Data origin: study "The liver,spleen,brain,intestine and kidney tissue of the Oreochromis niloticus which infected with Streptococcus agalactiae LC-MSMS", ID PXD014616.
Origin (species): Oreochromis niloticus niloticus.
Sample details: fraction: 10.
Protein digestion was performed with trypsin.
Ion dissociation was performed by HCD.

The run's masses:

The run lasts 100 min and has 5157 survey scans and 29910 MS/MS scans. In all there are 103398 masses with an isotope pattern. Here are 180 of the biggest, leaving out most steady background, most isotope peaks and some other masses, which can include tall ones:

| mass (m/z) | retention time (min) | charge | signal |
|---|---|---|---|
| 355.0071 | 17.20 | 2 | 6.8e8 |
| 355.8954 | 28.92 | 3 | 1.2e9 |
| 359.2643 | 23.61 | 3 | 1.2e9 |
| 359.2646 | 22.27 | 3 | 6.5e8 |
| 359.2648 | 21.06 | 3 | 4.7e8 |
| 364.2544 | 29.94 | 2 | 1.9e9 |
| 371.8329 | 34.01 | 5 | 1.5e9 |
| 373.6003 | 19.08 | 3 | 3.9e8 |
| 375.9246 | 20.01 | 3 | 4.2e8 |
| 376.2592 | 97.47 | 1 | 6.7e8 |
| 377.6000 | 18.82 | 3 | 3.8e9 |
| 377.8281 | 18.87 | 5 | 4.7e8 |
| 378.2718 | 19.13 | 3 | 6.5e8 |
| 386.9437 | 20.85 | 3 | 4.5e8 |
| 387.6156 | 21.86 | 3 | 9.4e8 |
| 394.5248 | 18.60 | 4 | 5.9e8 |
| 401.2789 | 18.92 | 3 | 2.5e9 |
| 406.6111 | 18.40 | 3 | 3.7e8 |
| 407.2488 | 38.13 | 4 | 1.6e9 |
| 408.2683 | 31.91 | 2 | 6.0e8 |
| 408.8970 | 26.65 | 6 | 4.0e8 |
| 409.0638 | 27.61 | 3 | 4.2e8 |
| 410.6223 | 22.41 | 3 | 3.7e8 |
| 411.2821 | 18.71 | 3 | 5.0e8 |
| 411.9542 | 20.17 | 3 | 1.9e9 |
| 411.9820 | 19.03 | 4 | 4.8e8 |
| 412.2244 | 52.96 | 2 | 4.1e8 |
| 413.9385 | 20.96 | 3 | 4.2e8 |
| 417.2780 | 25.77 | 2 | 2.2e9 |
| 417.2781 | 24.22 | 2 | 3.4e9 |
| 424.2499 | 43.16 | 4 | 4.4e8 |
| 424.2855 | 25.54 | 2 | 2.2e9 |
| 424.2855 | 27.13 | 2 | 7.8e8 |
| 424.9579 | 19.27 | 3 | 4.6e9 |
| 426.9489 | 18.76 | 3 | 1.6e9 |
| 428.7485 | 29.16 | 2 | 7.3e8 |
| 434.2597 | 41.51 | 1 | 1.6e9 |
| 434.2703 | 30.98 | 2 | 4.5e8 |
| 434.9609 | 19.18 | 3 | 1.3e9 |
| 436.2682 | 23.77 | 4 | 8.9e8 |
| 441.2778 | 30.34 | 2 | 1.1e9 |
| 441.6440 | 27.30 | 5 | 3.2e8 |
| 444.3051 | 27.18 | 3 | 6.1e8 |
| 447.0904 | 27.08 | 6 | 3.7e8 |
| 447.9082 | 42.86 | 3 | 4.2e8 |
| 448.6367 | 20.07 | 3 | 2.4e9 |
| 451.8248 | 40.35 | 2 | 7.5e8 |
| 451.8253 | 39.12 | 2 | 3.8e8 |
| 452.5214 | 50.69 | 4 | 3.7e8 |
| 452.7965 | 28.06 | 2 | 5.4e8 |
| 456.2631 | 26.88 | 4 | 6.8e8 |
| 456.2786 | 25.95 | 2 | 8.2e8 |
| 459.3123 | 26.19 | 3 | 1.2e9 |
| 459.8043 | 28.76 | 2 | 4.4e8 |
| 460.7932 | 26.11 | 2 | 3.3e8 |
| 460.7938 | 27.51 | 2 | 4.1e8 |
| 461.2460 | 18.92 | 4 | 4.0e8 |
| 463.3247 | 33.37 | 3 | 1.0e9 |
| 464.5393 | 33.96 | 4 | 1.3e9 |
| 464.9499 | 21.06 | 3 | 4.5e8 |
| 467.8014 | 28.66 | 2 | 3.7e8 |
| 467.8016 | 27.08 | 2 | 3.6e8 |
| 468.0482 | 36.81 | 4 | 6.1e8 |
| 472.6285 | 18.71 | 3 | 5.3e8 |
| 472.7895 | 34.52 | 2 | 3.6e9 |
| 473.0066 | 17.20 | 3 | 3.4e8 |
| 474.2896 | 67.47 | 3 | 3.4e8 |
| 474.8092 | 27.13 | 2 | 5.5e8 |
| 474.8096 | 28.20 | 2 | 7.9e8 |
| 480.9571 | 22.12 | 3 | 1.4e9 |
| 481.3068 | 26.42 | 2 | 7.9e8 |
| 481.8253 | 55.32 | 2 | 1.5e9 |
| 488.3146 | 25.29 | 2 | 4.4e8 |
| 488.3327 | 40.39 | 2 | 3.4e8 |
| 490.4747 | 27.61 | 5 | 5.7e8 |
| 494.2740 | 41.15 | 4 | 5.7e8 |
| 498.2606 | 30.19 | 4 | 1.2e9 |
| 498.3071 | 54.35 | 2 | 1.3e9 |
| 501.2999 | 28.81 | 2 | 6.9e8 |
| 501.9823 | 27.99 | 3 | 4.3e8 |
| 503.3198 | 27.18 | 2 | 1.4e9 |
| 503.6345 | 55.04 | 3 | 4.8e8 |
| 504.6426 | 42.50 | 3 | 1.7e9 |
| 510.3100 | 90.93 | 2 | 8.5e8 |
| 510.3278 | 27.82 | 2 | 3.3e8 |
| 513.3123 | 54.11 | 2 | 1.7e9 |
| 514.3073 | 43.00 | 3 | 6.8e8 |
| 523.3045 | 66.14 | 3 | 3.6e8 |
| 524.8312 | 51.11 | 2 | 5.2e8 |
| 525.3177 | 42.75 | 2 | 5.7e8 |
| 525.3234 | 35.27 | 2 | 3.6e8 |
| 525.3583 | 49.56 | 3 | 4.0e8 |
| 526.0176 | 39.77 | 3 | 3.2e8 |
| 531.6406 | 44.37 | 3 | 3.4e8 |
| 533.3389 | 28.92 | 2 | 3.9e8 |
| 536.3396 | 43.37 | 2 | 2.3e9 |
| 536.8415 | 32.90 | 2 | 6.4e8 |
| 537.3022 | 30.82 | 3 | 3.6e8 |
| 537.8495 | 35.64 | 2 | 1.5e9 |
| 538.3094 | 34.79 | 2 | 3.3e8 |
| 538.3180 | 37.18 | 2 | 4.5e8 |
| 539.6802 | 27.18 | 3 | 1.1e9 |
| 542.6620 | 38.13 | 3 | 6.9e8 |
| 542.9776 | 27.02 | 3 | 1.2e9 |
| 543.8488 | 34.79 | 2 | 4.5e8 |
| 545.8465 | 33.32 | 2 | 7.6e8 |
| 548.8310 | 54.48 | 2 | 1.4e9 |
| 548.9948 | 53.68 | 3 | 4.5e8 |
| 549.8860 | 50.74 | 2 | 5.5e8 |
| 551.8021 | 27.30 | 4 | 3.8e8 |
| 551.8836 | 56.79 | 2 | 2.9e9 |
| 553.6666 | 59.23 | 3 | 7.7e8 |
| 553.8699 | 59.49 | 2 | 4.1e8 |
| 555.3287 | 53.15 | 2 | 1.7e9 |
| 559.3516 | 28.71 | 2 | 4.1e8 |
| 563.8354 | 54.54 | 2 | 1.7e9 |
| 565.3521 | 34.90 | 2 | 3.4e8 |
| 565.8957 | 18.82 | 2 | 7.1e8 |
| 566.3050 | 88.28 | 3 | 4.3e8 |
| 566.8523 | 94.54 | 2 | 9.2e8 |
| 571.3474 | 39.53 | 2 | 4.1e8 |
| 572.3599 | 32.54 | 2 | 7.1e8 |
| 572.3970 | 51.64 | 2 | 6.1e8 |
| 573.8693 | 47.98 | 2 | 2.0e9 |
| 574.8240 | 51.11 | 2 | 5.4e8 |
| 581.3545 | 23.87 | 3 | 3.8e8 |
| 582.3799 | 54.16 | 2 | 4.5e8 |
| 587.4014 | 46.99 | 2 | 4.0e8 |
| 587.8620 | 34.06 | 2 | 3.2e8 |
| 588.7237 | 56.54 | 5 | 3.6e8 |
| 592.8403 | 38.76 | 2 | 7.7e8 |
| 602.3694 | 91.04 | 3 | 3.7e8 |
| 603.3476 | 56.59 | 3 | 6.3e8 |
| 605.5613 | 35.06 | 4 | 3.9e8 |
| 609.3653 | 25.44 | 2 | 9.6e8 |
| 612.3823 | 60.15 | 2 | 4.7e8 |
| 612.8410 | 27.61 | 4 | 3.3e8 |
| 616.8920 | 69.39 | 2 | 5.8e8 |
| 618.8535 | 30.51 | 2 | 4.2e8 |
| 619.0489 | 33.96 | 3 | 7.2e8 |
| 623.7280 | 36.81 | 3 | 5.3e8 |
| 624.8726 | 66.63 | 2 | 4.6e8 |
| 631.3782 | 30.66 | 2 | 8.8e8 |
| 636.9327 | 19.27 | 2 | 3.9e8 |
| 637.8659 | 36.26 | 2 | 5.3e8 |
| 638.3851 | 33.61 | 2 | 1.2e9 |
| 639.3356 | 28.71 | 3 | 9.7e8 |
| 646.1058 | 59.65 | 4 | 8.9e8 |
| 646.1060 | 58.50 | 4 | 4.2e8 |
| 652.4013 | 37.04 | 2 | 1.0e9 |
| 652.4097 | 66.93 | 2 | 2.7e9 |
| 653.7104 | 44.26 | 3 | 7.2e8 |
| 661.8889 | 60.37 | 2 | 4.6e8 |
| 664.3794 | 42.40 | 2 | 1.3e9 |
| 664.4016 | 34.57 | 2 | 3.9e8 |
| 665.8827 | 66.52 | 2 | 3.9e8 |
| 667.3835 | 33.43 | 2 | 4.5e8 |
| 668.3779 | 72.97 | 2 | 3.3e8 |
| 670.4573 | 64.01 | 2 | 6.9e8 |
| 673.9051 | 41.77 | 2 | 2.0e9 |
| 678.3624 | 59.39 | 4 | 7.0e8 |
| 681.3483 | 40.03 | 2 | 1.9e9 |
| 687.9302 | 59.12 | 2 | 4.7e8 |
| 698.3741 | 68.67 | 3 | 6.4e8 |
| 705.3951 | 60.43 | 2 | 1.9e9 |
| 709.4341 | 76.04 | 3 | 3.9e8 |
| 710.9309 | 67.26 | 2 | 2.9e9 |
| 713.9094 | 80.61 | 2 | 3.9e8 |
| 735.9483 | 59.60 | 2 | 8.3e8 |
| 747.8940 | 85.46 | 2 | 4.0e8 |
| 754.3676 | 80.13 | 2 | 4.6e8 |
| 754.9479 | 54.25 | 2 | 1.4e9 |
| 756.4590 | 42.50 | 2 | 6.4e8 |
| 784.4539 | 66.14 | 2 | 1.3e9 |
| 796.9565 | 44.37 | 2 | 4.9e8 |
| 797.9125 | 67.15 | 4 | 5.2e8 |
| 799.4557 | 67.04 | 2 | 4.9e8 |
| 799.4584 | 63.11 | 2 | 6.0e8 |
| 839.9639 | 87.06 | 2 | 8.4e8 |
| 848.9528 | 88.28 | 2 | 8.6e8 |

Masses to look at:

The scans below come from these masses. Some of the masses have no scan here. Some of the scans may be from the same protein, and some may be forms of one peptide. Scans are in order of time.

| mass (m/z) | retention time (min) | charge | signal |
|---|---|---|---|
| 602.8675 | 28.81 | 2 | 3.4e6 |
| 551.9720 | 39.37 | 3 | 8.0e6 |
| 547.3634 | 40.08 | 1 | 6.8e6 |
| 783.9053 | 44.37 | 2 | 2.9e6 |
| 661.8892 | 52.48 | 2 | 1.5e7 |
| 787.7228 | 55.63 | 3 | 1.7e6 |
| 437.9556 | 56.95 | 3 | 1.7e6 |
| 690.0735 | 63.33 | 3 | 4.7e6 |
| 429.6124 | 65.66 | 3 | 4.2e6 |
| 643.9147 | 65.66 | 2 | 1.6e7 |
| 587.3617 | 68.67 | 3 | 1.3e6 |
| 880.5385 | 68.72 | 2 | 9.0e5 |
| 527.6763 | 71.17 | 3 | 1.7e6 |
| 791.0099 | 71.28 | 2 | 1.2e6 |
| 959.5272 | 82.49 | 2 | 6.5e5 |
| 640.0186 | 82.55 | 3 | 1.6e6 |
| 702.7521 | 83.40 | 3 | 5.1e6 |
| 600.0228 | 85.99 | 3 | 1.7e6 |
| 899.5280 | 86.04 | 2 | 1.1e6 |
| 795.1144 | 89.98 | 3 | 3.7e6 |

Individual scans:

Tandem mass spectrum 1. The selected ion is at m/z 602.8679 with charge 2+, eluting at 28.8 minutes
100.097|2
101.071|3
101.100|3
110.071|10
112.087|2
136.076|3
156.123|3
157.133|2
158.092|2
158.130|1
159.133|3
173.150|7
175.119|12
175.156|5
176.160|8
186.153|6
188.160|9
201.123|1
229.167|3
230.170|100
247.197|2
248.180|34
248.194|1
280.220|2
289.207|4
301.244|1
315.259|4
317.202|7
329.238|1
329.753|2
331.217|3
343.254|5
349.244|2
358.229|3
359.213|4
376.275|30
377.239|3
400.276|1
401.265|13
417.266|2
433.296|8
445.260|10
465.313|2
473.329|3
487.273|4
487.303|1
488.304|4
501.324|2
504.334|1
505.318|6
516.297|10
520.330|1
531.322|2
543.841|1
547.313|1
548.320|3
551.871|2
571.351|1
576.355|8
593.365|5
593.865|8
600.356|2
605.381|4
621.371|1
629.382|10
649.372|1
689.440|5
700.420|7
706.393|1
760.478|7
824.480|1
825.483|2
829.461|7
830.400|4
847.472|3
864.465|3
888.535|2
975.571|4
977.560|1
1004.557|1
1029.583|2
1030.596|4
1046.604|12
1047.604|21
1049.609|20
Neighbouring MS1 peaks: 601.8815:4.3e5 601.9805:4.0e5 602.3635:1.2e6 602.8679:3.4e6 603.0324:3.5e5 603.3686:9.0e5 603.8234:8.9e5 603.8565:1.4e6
Explained peaks: Imm-Q (101.071), intact tag (230.170), a1 (289.207), b1 (317.202), y1 (376.275), a2 (417.266), b2 (445.260), y2-18 (487.303), a3 (488.304), y2 (505.318), b3 (516.297), y3 (576.355), prec-18^2 (593.865), b4 (629.382), y4 (689.440), b5 (700.420), y5 (760.478), b6 (829.461), y6 (888.535)
Match: (tmt)-SQALAEK(tmt) (confidence 85%)
Protein: Collagen type VI alpha 6 chain (COL6A6, I3J105)

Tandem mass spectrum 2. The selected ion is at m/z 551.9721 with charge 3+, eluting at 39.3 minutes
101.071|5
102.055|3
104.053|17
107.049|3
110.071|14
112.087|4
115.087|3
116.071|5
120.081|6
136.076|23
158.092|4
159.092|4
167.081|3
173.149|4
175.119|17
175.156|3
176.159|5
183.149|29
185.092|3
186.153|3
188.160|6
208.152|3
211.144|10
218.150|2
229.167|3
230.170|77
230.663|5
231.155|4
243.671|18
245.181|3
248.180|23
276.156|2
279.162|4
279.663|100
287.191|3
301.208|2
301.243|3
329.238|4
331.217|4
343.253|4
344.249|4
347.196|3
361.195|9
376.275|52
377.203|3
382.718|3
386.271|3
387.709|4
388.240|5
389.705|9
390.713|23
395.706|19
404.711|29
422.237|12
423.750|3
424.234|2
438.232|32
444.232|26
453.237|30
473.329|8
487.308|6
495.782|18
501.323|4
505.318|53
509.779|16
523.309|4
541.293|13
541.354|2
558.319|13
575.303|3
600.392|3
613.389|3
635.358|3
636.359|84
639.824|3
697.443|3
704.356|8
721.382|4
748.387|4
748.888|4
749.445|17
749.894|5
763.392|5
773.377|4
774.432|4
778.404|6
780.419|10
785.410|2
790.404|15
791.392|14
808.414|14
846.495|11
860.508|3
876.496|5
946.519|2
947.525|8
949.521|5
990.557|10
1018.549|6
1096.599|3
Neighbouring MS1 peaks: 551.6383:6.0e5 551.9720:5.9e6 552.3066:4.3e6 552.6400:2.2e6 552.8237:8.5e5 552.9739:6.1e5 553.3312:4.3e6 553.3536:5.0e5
Explained peaks: Imm-E (102.055), Imm-M (104.053), Imm-R-17 (112.087), Imm-Y (136.076), SP-18 internal (167.081), PI-28 internal (183.149), SP internal (185.092), PI internal (211.144), intact tag (230.170), b3^2 (279.663), b4^2 (361.195), y1 (376.275), b1 (386.271), b5-18^2 (395.706), b5^2 (404.711), y5^2 (423.750), b6-18^2 (444.232), b6^2 (453.237), y2-18 (487.308), y2 (505.318), b7^2 (509.779), b3-17 (541.293), b3 (558.319), b8^2 (575.303), y3 (636.359), b9^2 (639.824), b4-17 (704.356), b4 (721.382), y4 (749.445), a5 (780.419), b5-18 (790.404), b5-17 (791.392), b5 (808.414), y5 (846.495), a7 (990.557), b7 (1018.549), y7 (1096.599)
Match: (tmt)-RGDYSPIMEK(tmt) (confidence 99%)
Protein: Dipeptidyl peptidase 3 (DPP3, A0A669F1C1)

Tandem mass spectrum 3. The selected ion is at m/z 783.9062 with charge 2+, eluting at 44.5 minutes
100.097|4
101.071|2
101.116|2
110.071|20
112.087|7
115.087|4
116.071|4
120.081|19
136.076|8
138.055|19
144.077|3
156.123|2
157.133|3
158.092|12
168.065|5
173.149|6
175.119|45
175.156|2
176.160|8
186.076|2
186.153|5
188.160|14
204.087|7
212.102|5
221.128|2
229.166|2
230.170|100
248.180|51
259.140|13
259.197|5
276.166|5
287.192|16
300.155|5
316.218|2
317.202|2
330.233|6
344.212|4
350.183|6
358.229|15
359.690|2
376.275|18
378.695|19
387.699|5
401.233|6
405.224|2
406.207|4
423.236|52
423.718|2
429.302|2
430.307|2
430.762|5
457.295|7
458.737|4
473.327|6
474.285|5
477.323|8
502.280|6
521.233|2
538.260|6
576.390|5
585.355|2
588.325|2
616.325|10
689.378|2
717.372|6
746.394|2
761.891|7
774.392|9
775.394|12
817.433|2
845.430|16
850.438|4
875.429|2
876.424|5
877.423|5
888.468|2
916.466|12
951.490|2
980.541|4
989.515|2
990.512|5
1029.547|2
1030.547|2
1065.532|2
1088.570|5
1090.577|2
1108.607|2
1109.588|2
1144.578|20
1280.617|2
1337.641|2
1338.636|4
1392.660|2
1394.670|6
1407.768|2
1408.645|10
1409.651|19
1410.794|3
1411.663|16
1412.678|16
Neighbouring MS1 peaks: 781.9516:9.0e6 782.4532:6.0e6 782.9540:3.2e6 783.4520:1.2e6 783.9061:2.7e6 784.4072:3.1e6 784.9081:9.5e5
Explained peaks: Imm-R-17 (112.087), Imm-F (120.081), y1-17 (158.092), y1 (175.119), intact tag (230.170), y2-17 (259.140), a1 (259.197), y2 (276.166), b1 (287.192), ALD internal (300.155), a2 (316.218), b2 (344.212), b3 (401.233), y3-18 (405.224), y3-17 (406.207), y3 (423.236), a4 (474.285), b4 (502.280), y4-17 (521.233), y4 (538.260), a5 (588.325), b5 (616.325), a6 (689.378), b6 (717.372), a7 (746.394), b7 (774.392), prec-17^2 (775.394), a8 (817.433), b8 (845.430), y8 (850.438), a9 (888.468), b9 (916.466), y9 (951.490), b10 (1029.547), b10 M+1 (1030.547), y10 (1065.532), b11 (1144.578), y13 (1280.617)
Match: (tmt)-GGGTNTGAALDFTR (confidence 99%)
Protein: Collagen type VI alpha 6 chain (COL6A6, I3J105)

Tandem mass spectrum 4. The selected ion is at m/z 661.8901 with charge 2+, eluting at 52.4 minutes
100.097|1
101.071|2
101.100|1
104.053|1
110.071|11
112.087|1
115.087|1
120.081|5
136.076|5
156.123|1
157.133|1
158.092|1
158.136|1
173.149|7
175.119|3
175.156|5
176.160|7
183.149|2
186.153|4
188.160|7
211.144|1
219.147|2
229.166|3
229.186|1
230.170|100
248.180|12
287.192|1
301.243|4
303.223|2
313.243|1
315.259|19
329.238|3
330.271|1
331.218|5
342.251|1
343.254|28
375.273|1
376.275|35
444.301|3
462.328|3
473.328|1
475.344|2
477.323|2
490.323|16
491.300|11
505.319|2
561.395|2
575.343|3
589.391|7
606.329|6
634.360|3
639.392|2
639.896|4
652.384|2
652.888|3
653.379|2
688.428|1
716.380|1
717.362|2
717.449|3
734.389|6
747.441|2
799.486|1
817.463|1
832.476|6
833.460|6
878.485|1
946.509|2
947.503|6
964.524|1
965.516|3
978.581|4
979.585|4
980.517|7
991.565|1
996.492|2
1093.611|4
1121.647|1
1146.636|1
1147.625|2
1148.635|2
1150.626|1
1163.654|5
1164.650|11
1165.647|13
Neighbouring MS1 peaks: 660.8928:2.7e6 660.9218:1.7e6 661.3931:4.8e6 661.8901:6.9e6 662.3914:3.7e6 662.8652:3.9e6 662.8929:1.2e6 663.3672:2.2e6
Explained peaks: Imm-Q (101.071), Imm-F (120.081), intact tag (230.170), a1 (315.259), b1 (343.254), y1 (376.275), a2 (462.328), b2 (490.323), y2 (491.300), a3 (561.395), b3 (589.391), y3 (606.329), prec-18^2 (652.888), prec-17^2 (653.379), y4-18 (716.380), y4-17 (717.362), b4 (717.449), y4 (734.389), b5 (832.476), y5 (833.460), b6 (947.503), y6 (980.517)
Match: (tmt)-LFVQDDK(tmt) (confidence 99%)
Protein: Dipeptidyl peptidase 3 (DPP3, A0A669F1C1)

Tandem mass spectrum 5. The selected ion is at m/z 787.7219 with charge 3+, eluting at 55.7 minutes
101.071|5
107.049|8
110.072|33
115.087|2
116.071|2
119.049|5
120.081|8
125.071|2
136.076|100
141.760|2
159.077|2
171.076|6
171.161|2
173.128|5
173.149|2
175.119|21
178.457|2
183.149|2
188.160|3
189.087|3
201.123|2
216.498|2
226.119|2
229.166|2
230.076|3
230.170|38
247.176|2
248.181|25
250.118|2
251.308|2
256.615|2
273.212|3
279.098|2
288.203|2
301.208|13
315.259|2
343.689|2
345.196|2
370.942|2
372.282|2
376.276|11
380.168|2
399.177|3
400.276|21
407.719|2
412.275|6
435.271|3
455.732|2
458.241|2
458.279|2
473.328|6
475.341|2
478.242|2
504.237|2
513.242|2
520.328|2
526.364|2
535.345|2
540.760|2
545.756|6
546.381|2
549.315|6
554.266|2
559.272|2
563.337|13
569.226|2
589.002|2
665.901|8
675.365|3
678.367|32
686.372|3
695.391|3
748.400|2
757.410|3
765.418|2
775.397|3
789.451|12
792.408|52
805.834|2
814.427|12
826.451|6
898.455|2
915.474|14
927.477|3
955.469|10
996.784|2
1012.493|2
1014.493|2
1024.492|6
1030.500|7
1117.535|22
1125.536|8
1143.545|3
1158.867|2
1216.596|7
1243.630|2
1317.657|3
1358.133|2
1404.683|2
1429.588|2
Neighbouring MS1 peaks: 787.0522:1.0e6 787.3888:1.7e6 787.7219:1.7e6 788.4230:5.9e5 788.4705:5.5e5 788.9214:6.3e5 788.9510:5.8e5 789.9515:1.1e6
Explained peaks: Imm-H (110.072), Imm-F (120.081), Imm-Y (136.076), TG internal (159.077), ST-18 internal (171.076), TV-28 internal (173.128), y1 (175.119), ST internal (189.087), TV internal (201.123), DN internal (230.076), intact tag (230.170), a1 (273.212), YD internal (279.098), y2 (288.203), b1 (301.208), y5^2 (343.689), a2 (372.282), GAHN internal (380.168), HNF internal (399.177), b2 (400.276), y7^2 (407.719), y3 (435.271), y8^2 (458.241), a3 (535.345), y4 (549.315), y10^2 (559.272), b3 (563.337), b4 (678.367), y5 (686.372), y6 (757.410), b5 (792.408), y7 (814.427), y8-17 (898.455), y8 (915.474), a6 (927.477), b6 (955.469), y9-18 (1012.493), b7-18 (1024.492), y9 (1030.500), y10 (1117.535), b8-18 (1125.536), b8 (1143.545), y11 (1216.596), y12 (1317.657), y13 (1404.683)
Match: (tmt)-AVYDNYSTVSDTGAHNFLR via the M+2 peak (confidence 99%)
Protein: Dipeptidyl peptidase 3 (DPP3, A0A669F1C1)

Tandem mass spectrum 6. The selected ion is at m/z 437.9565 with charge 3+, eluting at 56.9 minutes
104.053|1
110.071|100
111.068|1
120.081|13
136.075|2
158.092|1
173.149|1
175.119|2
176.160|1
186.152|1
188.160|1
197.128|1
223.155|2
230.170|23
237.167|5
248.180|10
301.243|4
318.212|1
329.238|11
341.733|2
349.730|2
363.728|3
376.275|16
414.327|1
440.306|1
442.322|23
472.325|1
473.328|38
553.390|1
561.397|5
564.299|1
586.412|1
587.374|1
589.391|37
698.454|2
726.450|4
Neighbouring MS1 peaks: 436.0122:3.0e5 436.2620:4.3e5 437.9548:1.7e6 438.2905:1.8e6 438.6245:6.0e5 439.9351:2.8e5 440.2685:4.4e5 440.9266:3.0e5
Explained peaks: Imm-H (110.071), Imm-F (120.081), intact tag (230.170), y2^2 (237.167), a1 (301.243), b1 (329.238), b4^2 (363.728), y1 (376.275), a2 (414.327), b2 (442.322), y2 (473.328), a3 (561.397), y3 (586.412), b3 (589.391), a4 (698.454), b4 (726.450)
Match: (tmt)-VLFHIPK(tmt) (confidence 90%)
Protein: non-specific serine/threonine protein kinase (stk26, A0A669AVL6)

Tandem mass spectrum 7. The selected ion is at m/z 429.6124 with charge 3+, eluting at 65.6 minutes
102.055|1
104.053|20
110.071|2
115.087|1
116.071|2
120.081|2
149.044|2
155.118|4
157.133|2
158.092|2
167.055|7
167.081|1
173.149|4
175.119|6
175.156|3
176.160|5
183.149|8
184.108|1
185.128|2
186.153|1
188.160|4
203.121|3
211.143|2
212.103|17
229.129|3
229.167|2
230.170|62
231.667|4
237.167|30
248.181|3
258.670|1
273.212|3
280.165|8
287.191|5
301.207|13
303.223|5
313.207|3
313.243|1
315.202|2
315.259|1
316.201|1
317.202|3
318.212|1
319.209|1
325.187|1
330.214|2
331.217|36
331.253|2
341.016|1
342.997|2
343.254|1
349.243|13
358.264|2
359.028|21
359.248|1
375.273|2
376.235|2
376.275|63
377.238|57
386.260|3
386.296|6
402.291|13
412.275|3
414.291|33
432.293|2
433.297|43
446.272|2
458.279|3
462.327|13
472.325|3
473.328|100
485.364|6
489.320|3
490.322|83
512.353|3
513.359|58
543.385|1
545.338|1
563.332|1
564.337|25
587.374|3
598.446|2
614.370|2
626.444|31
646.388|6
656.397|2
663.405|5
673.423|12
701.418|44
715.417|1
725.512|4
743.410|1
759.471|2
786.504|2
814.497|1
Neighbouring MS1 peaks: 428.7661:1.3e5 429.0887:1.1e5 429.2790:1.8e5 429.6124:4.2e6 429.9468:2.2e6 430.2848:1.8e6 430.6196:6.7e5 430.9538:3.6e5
Explained peaks: Imm-F (120.081), IP-28 internal (183.149), PN-28 internal (184.108), IP internal (211.143), PN internal (212.103), intact tag (230.170), y2^2 (237.167), IPN internal (325.187), a1 (349.243), y1-18 (358.264), y1-17 (359.248), y1 (376.275), b1 (377.238), a2 (462.327), y2 (473.328), b2 (490.322), b3 (587.374), a4 (673.423), b4 (701.418), a5 (786.504), b5 (814.497)
Match: (tmt)-FIPNLPK(tmt) (confidence 95%)
Protein: Dipeptidyl peptidase 3 (DPP3, A0A669F1C1)

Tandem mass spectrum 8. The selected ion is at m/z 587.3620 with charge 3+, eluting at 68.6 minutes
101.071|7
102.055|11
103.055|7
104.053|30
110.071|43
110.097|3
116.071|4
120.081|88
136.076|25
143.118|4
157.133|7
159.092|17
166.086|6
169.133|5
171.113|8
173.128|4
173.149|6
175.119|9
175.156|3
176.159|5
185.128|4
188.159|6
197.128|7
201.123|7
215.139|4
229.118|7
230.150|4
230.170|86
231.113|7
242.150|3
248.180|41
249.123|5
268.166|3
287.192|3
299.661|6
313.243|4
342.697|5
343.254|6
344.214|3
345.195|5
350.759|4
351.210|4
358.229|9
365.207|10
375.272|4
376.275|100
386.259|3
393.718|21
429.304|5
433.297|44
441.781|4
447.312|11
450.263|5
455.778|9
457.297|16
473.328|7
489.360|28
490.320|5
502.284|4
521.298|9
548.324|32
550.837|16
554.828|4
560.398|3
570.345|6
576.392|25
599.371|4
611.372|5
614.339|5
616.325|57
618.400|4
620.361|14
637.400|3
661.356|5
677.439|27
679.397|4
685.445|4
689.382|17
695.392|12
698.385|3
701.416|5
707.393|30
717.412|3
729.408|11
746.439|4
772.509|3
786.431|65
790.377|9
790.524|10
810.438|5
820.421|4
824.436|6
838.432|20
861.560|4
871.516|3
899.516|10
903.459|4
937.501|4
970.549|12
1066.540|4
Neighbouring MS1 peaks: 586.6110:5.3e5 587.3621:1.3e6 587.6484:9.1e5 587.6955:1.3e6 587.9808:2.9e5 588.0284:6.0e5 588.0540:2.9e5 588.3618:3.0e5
Explained peaks: intact tag (230.170), GLA internal (242.150), b1 (287.192), b2 (344.214), y1 (376.275), y2 (489.360), b4 (502.284), y3 (576.392), b5 (616.325), y4 (677.439), a6 (701.416), b6 (729.408), y5-18 (772.509), b7 (786.431), y5 (790.524), y6 (861.560), a8 (871.516), b8 (899.516), b9 (970.549)
Match: (tmt)-GGGTNIGLALTSIK(tmt) (confidence 99%)
Protein: Collagen type VI alpha 6 chain (COL6A6, I3J105)

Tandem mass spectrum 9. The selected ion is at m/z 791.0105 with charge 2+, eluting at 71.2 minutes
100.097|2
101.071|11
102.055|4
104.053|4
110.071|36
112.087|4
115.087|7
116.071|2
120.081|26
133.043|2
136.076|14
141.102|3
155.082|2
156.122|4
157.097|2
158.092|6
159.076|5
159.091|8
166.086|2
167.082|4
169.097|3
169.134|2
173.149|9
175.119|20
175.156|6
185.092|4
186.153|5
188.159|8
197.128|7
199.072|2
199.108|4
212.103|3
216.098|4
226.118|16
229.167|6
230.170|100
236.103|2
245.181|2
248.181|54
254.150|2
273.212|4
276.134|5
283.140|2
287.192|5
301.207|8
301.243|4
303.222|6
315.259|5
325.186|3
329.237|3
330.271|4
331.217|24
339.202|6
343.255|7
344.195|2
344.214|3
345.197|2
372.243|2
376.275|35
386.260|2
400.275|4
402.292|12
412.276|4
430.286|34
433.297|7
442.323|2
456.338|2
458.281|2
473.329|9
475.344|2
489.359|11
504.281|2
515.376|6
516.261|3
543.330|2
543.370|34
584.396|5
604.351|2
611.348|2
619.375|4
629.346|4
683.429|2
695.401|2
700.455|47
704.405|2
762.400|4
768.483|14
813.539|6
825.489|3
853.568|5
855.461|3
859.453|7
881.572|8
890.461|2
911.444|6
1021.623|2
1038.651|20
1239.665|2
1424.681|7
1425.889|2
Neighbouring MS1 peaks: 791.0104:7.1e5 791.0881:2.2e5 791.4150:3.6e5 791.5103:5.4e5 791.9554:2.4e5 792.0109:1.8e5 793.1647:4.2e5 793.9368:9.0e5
Explained peaks: Imm-Q (101.071), intact tag (230.170), a1 (303.222), IPN internal (325.186), b1 (331.217), LPQ internal (339.202), y1 (376.275), a2 (402.292), b2-18 (412.276), b2 (430.286), y2 (489.359), a3 (515.376), b3 (543.370), y4-17 (683.429), y4 (700.455), b5 (768.483), y5 (813.539), a6 (853.568), b6 (881.572), y7-17 (1021.623), y7 (1038.651)
Match: (tmt)-TVLPQIPNLK(tmt) (confidence 99%)
Protein: long-chain-fatty-acid--CoA ligase (ACSL4, A0A669B2N7)

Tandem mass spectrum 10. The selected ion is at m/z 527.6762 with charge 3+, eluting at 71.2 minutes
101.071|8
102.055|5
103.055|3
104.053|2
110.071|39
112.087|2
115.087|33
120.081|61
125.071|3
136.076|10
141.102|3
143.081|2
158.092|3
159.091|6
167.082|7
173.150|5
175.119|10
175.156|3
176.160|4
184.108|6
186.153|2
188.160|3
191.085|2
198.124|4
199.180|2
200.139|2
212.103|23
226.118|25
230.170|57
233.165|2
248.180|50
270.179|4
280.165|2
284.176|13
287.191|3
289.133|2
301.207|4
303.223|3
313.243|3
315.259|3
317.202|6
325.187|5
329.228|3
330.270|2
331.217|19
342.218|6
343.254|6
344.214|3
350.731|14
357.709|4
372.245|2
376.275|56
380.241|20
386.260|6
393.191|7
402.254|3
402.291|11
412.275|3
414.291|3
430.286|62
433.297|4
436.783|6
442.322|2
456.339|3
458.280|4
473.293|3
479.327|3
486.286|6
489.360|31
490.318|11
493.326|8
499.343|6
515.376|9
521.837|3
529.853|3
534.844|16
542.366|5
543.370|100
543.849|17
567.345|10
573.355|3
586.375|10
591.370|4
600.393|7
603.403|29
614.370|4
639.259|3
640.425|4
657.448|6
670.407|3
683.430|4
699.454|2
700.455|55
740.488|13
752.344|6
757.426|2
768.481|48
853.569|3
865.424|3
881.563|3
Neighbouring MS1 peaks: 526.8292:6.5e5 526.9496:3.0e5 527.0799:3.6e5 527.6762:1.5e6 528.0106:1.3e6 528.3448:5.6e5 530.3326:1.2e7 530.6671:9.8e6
Same neutral mass as scan 9, at another charge and at about the same time. Shared peaks include scan 9's b1, b2, b3, b5, b6, y1, y2 and y4.
Explained peaks: Imm-Q (101.071), PN-28 internal (184.108), PQ-28 internal (198.124), PN internal (212.103), PQ internal (226.118), intact tag (230.170), a1 (303.223), IPN internal (325.187), b1 (331.217), y4-17^2 (342.218), y4^2 (350.731), y1 (376.275), a2 (402.291), b2-18 (412.275), b2 (430.286), y2 (489.360), a3 (515.376), b3 (543.370), y3-17 (586.375), y3 (603.403), b4 (640.425), y4-17 (683.430), y4 (700.455), a5 (740.488), b5 (768.481), a6 (853.569), b6 (881.563)
Match: (tmt)-TVLPQIPNLK(tmt) (confidence 99%)
Protein: long-chain-fatty-acid--CoA ligase (ACSL4, A0A669B2N7)

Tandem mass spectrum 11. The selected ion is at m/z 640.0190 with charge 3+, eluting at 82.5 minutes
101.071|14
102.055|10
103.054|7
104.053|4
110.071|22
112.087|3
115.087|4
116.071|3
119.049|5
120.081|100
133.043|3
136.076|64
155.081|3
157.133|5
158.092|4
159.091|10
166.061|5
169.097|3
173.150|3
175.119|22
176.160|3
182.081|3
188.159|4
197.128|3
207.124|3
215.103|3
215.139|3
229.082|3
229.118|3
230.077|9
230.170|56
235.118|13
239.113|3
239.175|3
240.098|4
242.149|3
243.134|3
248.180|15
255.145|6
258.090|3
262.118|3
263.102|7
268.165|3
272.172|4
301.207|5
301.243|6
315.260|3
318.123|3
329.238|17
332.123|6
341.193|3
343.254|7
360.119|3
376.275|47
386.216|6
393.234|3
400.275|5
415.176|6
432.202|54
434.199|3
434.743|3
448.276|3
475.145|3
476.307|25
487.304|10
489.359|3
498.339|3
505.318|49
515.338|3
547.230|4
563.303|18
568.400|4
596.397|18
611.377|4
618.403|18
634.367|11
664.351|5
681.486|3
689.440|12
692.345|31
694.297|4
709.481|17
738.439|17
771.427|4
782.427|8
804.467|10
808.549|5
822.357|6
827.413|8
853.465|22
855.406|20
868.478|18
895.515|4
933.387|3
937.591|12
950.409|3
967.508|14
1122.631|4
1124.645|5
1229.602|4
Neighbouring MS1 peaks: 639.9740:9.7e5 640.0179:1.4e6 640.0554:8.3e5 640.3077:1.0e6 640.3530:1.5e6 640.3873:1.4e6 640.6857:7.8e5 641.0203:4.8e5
Explained peaks: Imm-E (102.055), Imm-F (120.081), Imm-Y (136.076), VD internal (215.103), LE-28 internal (215.139), DN internal (230.077), intact tag (230.170), LE internal (243.134), NF internal (262.118), FD internal (263.102), a1 (301.243), b1 (329.238), y1 (376.275), b2 (476.307), y2-18 (487.304), y2 (505.318), a3 (611.377), y3 (618.403), y4 (689.440), b4 (738.439), y5 (804.467), b5 (853.465), b6 (967.508), b8 (1229.602)
Match: (tmt)-VFYVDNFDALEK(tmt) (confidence 99%)
Protein: Collagen type VI alpha 6 chain (COL6A6, I3J105)

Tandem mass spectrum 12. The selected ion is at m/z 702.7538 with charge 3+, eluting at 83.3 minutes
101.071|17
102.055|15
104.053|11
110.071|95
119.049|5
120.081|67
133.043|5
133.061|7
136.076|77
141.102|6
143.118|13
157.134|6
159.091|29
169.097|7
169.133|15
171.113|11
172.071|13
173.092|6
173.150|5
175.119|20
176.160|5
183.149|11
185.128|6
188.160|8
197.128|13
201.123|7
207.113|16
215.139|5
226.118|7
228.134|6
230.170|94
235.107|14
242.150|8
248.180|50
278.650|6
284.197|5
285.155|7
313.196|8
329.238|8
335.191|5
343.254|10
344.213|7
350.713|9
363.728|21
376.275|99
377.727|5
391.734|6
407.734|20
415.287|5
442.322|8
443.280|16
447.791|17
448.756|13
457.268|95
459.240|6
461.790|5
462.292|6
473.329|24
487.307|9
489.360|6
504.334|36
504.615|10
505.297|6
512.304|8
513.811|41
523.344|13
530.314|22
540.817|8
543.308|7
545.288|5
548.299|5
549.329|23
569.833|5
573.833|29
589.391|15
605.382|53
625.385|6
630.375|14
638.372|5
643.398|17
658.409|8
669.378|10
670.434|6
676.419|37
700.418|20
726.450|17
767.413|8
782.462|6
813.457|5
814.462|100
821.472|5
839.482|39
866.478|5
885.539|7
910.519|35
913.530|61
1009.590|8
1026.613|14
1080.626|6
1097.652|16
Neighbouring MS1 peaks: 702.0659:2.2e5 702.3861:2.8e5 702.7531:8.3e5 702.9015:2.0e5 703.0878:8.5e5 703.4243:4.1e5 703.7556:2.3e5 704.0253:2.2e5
Explained peaks: Imm-Q (101.071), Imm-Y (136.076), intact tag (230.170), AVA internal (242.150), VLA internal (284.197), LGN internal (285.155), b1 (344.213), y1 (376.275), a2 (415.287), b2 (443.280), y2-17 (487.307), y2 (504.334), y7^2 (505.297), b3-18 (512.304), b3 (530.314), y8^2 (540.817), y3 (605.382), b4-18 (625.385), b4 (643.398), y4-18 (658.409), y4 (676.419), b5 (700.418), b6 (814.462), y5-18 (821.472), y5 (839.482), a7 (885.539), y6 (910.519), b7 (913.530), y7 (1009.590), b8 (1026.613), y8 (1080.626), b9 (1097.652)
Match: (tmt)-NVSLGNVLAVAYATQK(tmt) (confidence 90%)
Protein: Dipeptidyl peptidase 3 (DPP3, A0A669F1C1)

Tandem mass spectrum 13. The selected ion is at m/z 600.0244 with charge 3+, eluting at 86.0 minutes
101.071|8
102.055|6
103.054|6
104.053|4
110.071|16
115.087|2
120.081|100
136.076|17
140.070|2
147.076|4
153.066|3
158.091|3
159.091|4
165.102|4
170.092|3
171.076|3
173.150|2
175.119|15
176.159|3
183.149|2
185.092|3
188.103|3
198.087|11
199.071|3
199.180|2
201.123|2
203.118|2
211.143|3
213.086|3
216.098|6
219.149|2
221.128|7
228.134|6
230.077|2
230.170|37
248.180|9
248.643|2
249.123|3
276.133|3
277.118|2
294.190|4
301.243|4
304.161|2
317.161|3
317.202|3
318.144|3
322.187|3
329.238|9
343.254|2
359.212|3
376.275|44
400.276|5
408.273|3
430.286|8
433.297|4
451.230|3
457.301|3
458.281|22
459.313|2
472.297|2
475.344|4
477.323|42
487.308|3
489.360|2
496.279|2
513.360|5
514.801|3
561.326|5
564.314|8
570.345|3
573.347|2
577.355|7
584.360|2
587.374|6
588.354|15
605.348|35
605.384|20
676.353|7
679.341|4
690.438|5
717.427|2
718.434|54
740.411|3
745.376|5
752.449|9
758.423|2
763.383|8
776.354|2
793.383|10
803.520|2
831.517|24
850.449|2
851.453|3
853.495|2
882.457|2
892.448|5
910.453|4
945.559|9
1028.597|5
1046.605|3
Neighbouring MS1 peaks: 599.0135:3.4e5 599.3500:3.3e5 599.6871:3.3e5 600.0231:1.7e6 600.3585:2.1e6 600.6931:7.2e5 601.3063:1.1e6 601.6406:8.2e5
Explained peaks: Imm-Q (101.071), Imm-E (102.055), Imm-F (120.081), NT-28 internal (188.103), NT-18 internal (198.087), NT internal (216.098), TF-28 internal (221.128), LN internal (228.134), intact tag (230.170), TF internal (249.123), FQ internal (276.133), EF internal (277.118), y3-18^2 (294.190), a1 (301.243), b1 (329.238), y1 (376.275), a2 (430.286), b2 (458.281), y2-18 (459.313), y2 (477.323), a3 (577.355), y3-18 (587.374), y3-17 (588.354), b3 (605.348), y3 (605.384), a4 (690.438), b4 (718.434), y4 (752.449), a5 (803.520), b5 (831.517), y5 (853.495), b6 (945.559), b7-18 (1028.597), b7 (1046.605)
Match: (tmt)-VEFLLNTFQTK(tmt) (confidence 99%)
Protein: Collagen type VI alpha 6 chain (COL6A6, I3J105)

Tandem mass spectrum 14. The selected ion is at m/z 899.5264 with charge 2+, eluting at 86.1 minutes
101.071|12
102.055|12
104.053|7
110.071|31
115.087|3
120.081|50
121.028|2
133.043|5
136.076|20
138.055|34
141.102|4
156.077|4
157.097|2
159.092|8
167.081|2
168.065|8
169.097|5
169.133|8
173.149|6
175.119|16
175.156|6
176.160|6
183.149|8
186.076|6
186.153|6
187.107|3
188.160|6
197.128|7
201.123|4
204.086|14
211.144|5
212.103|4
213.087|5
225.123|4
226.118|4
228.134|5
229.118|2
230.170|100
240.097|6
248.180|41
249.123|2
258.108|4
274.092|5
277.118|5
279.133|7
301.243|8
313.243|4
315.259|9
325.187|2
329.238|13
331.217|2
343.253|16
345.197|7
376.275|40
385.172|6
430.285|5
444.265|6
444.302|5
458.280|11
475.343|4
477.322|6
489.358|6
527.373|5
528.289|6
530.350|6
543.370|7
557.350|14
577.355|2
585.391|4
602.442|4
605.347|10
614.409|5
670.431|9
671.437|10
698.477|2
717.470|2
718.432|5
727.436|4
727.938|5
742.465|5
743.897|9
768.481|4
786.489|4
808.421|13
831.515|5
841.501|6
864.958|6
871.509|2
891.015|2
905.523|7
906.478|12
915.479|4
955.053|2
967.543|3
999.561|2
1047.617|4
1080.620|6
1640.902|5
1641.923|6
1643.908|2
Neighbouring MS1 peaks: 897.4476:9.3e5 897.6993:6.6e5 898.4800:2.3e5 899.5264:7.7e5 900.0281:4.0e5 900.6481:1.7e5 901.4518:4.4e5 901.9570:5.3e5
Same neutral mass as scan 13, in a different charge state and at about the same time. Recurring here: scan 13's b1, b2, b3, b4, b5, y1 and y2.
Explained peaks: Imm-Q (101.071), Imm-E (102.055), Imm-F (120.081), intact tag (230.170), a1 (301.243), b1 (329.238), y1 (376.275), a2 (430.285), b2 (458.280), y2 (477.322), a3 (577.355), b3 (605.347), b4 (718.432), b5 (831.515), prec-17^2 (891.015), y6 (967.543), y7 (1080.620)
Match: (tmt)-VEFLLNTFQTK(tmt) (confidence 98%)
Protein: Collagen type VI alpha 6 chain (COL6A6, I3J105)

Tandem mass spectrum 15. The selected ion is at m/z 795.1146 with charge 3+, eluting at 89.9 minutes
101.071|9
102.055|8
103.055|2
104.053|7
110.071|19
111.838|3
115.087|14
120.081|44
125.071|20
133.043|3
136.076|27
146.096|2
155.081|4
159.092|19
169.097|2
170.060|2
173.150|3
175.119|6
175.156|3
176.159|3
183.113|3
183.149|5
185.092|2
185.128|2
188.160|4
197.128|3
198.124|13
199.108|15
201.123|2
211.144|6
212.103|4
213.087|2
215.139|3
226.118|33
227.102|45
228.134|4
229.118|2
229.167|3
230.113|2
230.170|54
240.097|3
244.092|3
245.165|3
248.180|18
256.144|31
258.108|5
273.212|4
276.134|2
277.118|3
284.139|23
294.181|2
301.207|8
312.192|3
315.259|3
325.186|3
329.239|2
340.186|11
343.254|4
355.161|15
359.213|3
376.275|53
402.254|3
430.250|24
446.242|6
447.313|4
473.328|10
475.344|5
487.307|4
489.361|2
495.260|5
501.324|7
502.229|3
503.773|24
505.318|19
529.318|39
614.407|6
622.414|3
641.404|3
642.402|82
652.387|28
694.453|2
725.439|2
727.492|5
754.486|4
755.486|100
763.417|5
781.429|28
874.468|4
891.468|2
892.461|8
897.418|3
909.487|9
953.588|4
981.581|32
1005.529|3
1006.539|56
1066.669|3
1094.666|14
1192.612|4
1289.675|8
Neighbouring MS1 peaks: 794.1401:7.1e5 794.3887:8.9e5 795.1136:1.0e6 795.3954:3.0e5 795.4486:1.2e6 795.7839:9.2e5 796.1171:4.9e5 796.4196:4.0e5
Explained peaks: Imm-Q (101.071), Imm-E (102.055), Imm-F (120.081), Imm-W (159.092), LP-28 internal (183.149), PQ-28 internal (198.124), PE-28 internal (199.108), EV-28 internal (201.123), LP internal (211.144), PQ internal (226.118), PE internal (227.102), EV internal (229.118), QE-28 internal (230.113), intact tag (230.170), QE-18 internal (240.097), PW-28 internal (256.144), QE internal (258.108), a1 (273.212), EF internal (277.118), PW internal (284.139), b1 (301.207), LPE internal (340.186), PQE internal (355.161), y1 (376.275), a2 (402.254), b2 (430.250), y5-18^2 (446.242), y2-18 (487.307), y6-17^2 (495.260), a3 (501.324), PQEF internal (502.229), y6^2 (503.773), y2 (505.318), b3 (529.318), a4 (614.407), b4 (642.402), y3 (652.387), a5 (727.492), b5 (755.486), y4-18 (763.417), y4 (781.429), y5-18 (891.468), y5-17 (892.461), y5 (909.487), a7 (953.588), b7 (981.581), y6 (1006.539), a8 (1066.669), b8 (1094.666), y7 (1192.612), y8 (1289.675)
Match: (tmt)-AEVLLPELPWPQEFEK(tmt) (confidence 99%)
Protein: Dipeptidyl peptidase 3 (DPP3, A0A669F1C1)

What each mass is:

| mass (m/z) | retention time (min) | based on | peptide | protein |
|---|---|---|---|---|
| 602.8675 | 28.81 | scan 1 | (tmt)-SQALAEK(tmt) | COL6A6 |
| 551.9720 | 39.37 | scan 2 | (tmt)-RGDYSPIMEK(tmt) | DPP3 |
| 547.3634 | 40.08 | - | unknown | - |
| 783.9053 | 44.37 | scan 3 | (tmt)-GGGTNTGAALDFTR | COL6A6 |
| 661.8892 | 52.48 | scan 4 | (tmt)-LFVQDDK(tmt) | DPP3 |
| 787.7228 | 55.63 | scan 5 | (tmt)-AVYDNYSTVSDTGAHNFLR via the M+2 peak | DPP3 |
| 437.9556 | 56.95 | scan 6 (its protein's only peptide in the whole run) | (tmt)-VLFHIPK(tmt) | stk26 (rests on one peptide) |
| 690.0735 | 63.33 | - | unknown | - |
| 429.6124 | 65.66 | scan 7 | (tmt)-FIPNLPK(tmt) | DPP3 |
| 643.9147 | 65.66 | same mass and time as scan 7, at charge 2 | (tmt)-FIPNLPK(tmt) | DPP3 |
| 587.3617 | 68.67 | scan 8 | (tmt)-GGGTNIGLALTSIK(tmt) | COL6A6 |
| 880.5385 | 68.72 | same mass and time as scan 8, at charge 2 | (tmt)-GGGTNIGLALTSIK(tmt) | COL6A6 |
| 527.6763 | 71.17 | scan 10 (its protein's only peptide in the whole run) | (tmt)-TVLPQIPNLK(tmt) | ACSL4 (rests on one peptide) |
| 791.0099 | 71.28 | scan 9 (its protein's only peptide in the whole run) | (tmt)-TVLPQIPNLK(tmt) | ACSL4 (rests on one peptide) |
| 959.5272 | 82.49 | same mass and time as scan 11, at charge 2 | (tmt)-VFYVDNFDALEK(tmt) | COL6A6 |
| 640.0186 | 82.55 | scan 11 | (tmt)-VFYVDNFDALEK(tmt) | COL6A6 |
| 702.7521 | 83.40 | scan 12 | (tmt)-NVSLGNVLAVAYATQK(tmt) | DPP3 |
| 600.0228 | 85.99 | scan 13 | (tmt)-VEFLLNTFQTK(tmt) | COL6A6 |
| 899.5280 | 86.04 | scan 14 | (tmt)-VEFLLNTFQTK(tmt) | COL6A6 |
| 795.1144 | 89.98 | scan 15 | (tmt)-AEVLLPELPWPQEFEK(tmt) | DPP3 |

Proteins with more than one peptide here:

- Scans 1, 3, 8, 11, 13 and 14: 5 peptides of Collagen type VI alpha 6 chain (COL6A6, I3J105). These scans cover residues 302-308, 359-369, 576-589, 1226-1237 and 1334-1347 of its 1703 residues.
- Scans 2, 4, 5, 7, 12 and 15: 6 peptides of Dipeptidyl peptidase 3 (DPP3, A0A669F1C1). These scans cover residues 134-140, 267-276, 369-384, 425-440, 479-485 and 658-676 of its 750 residues.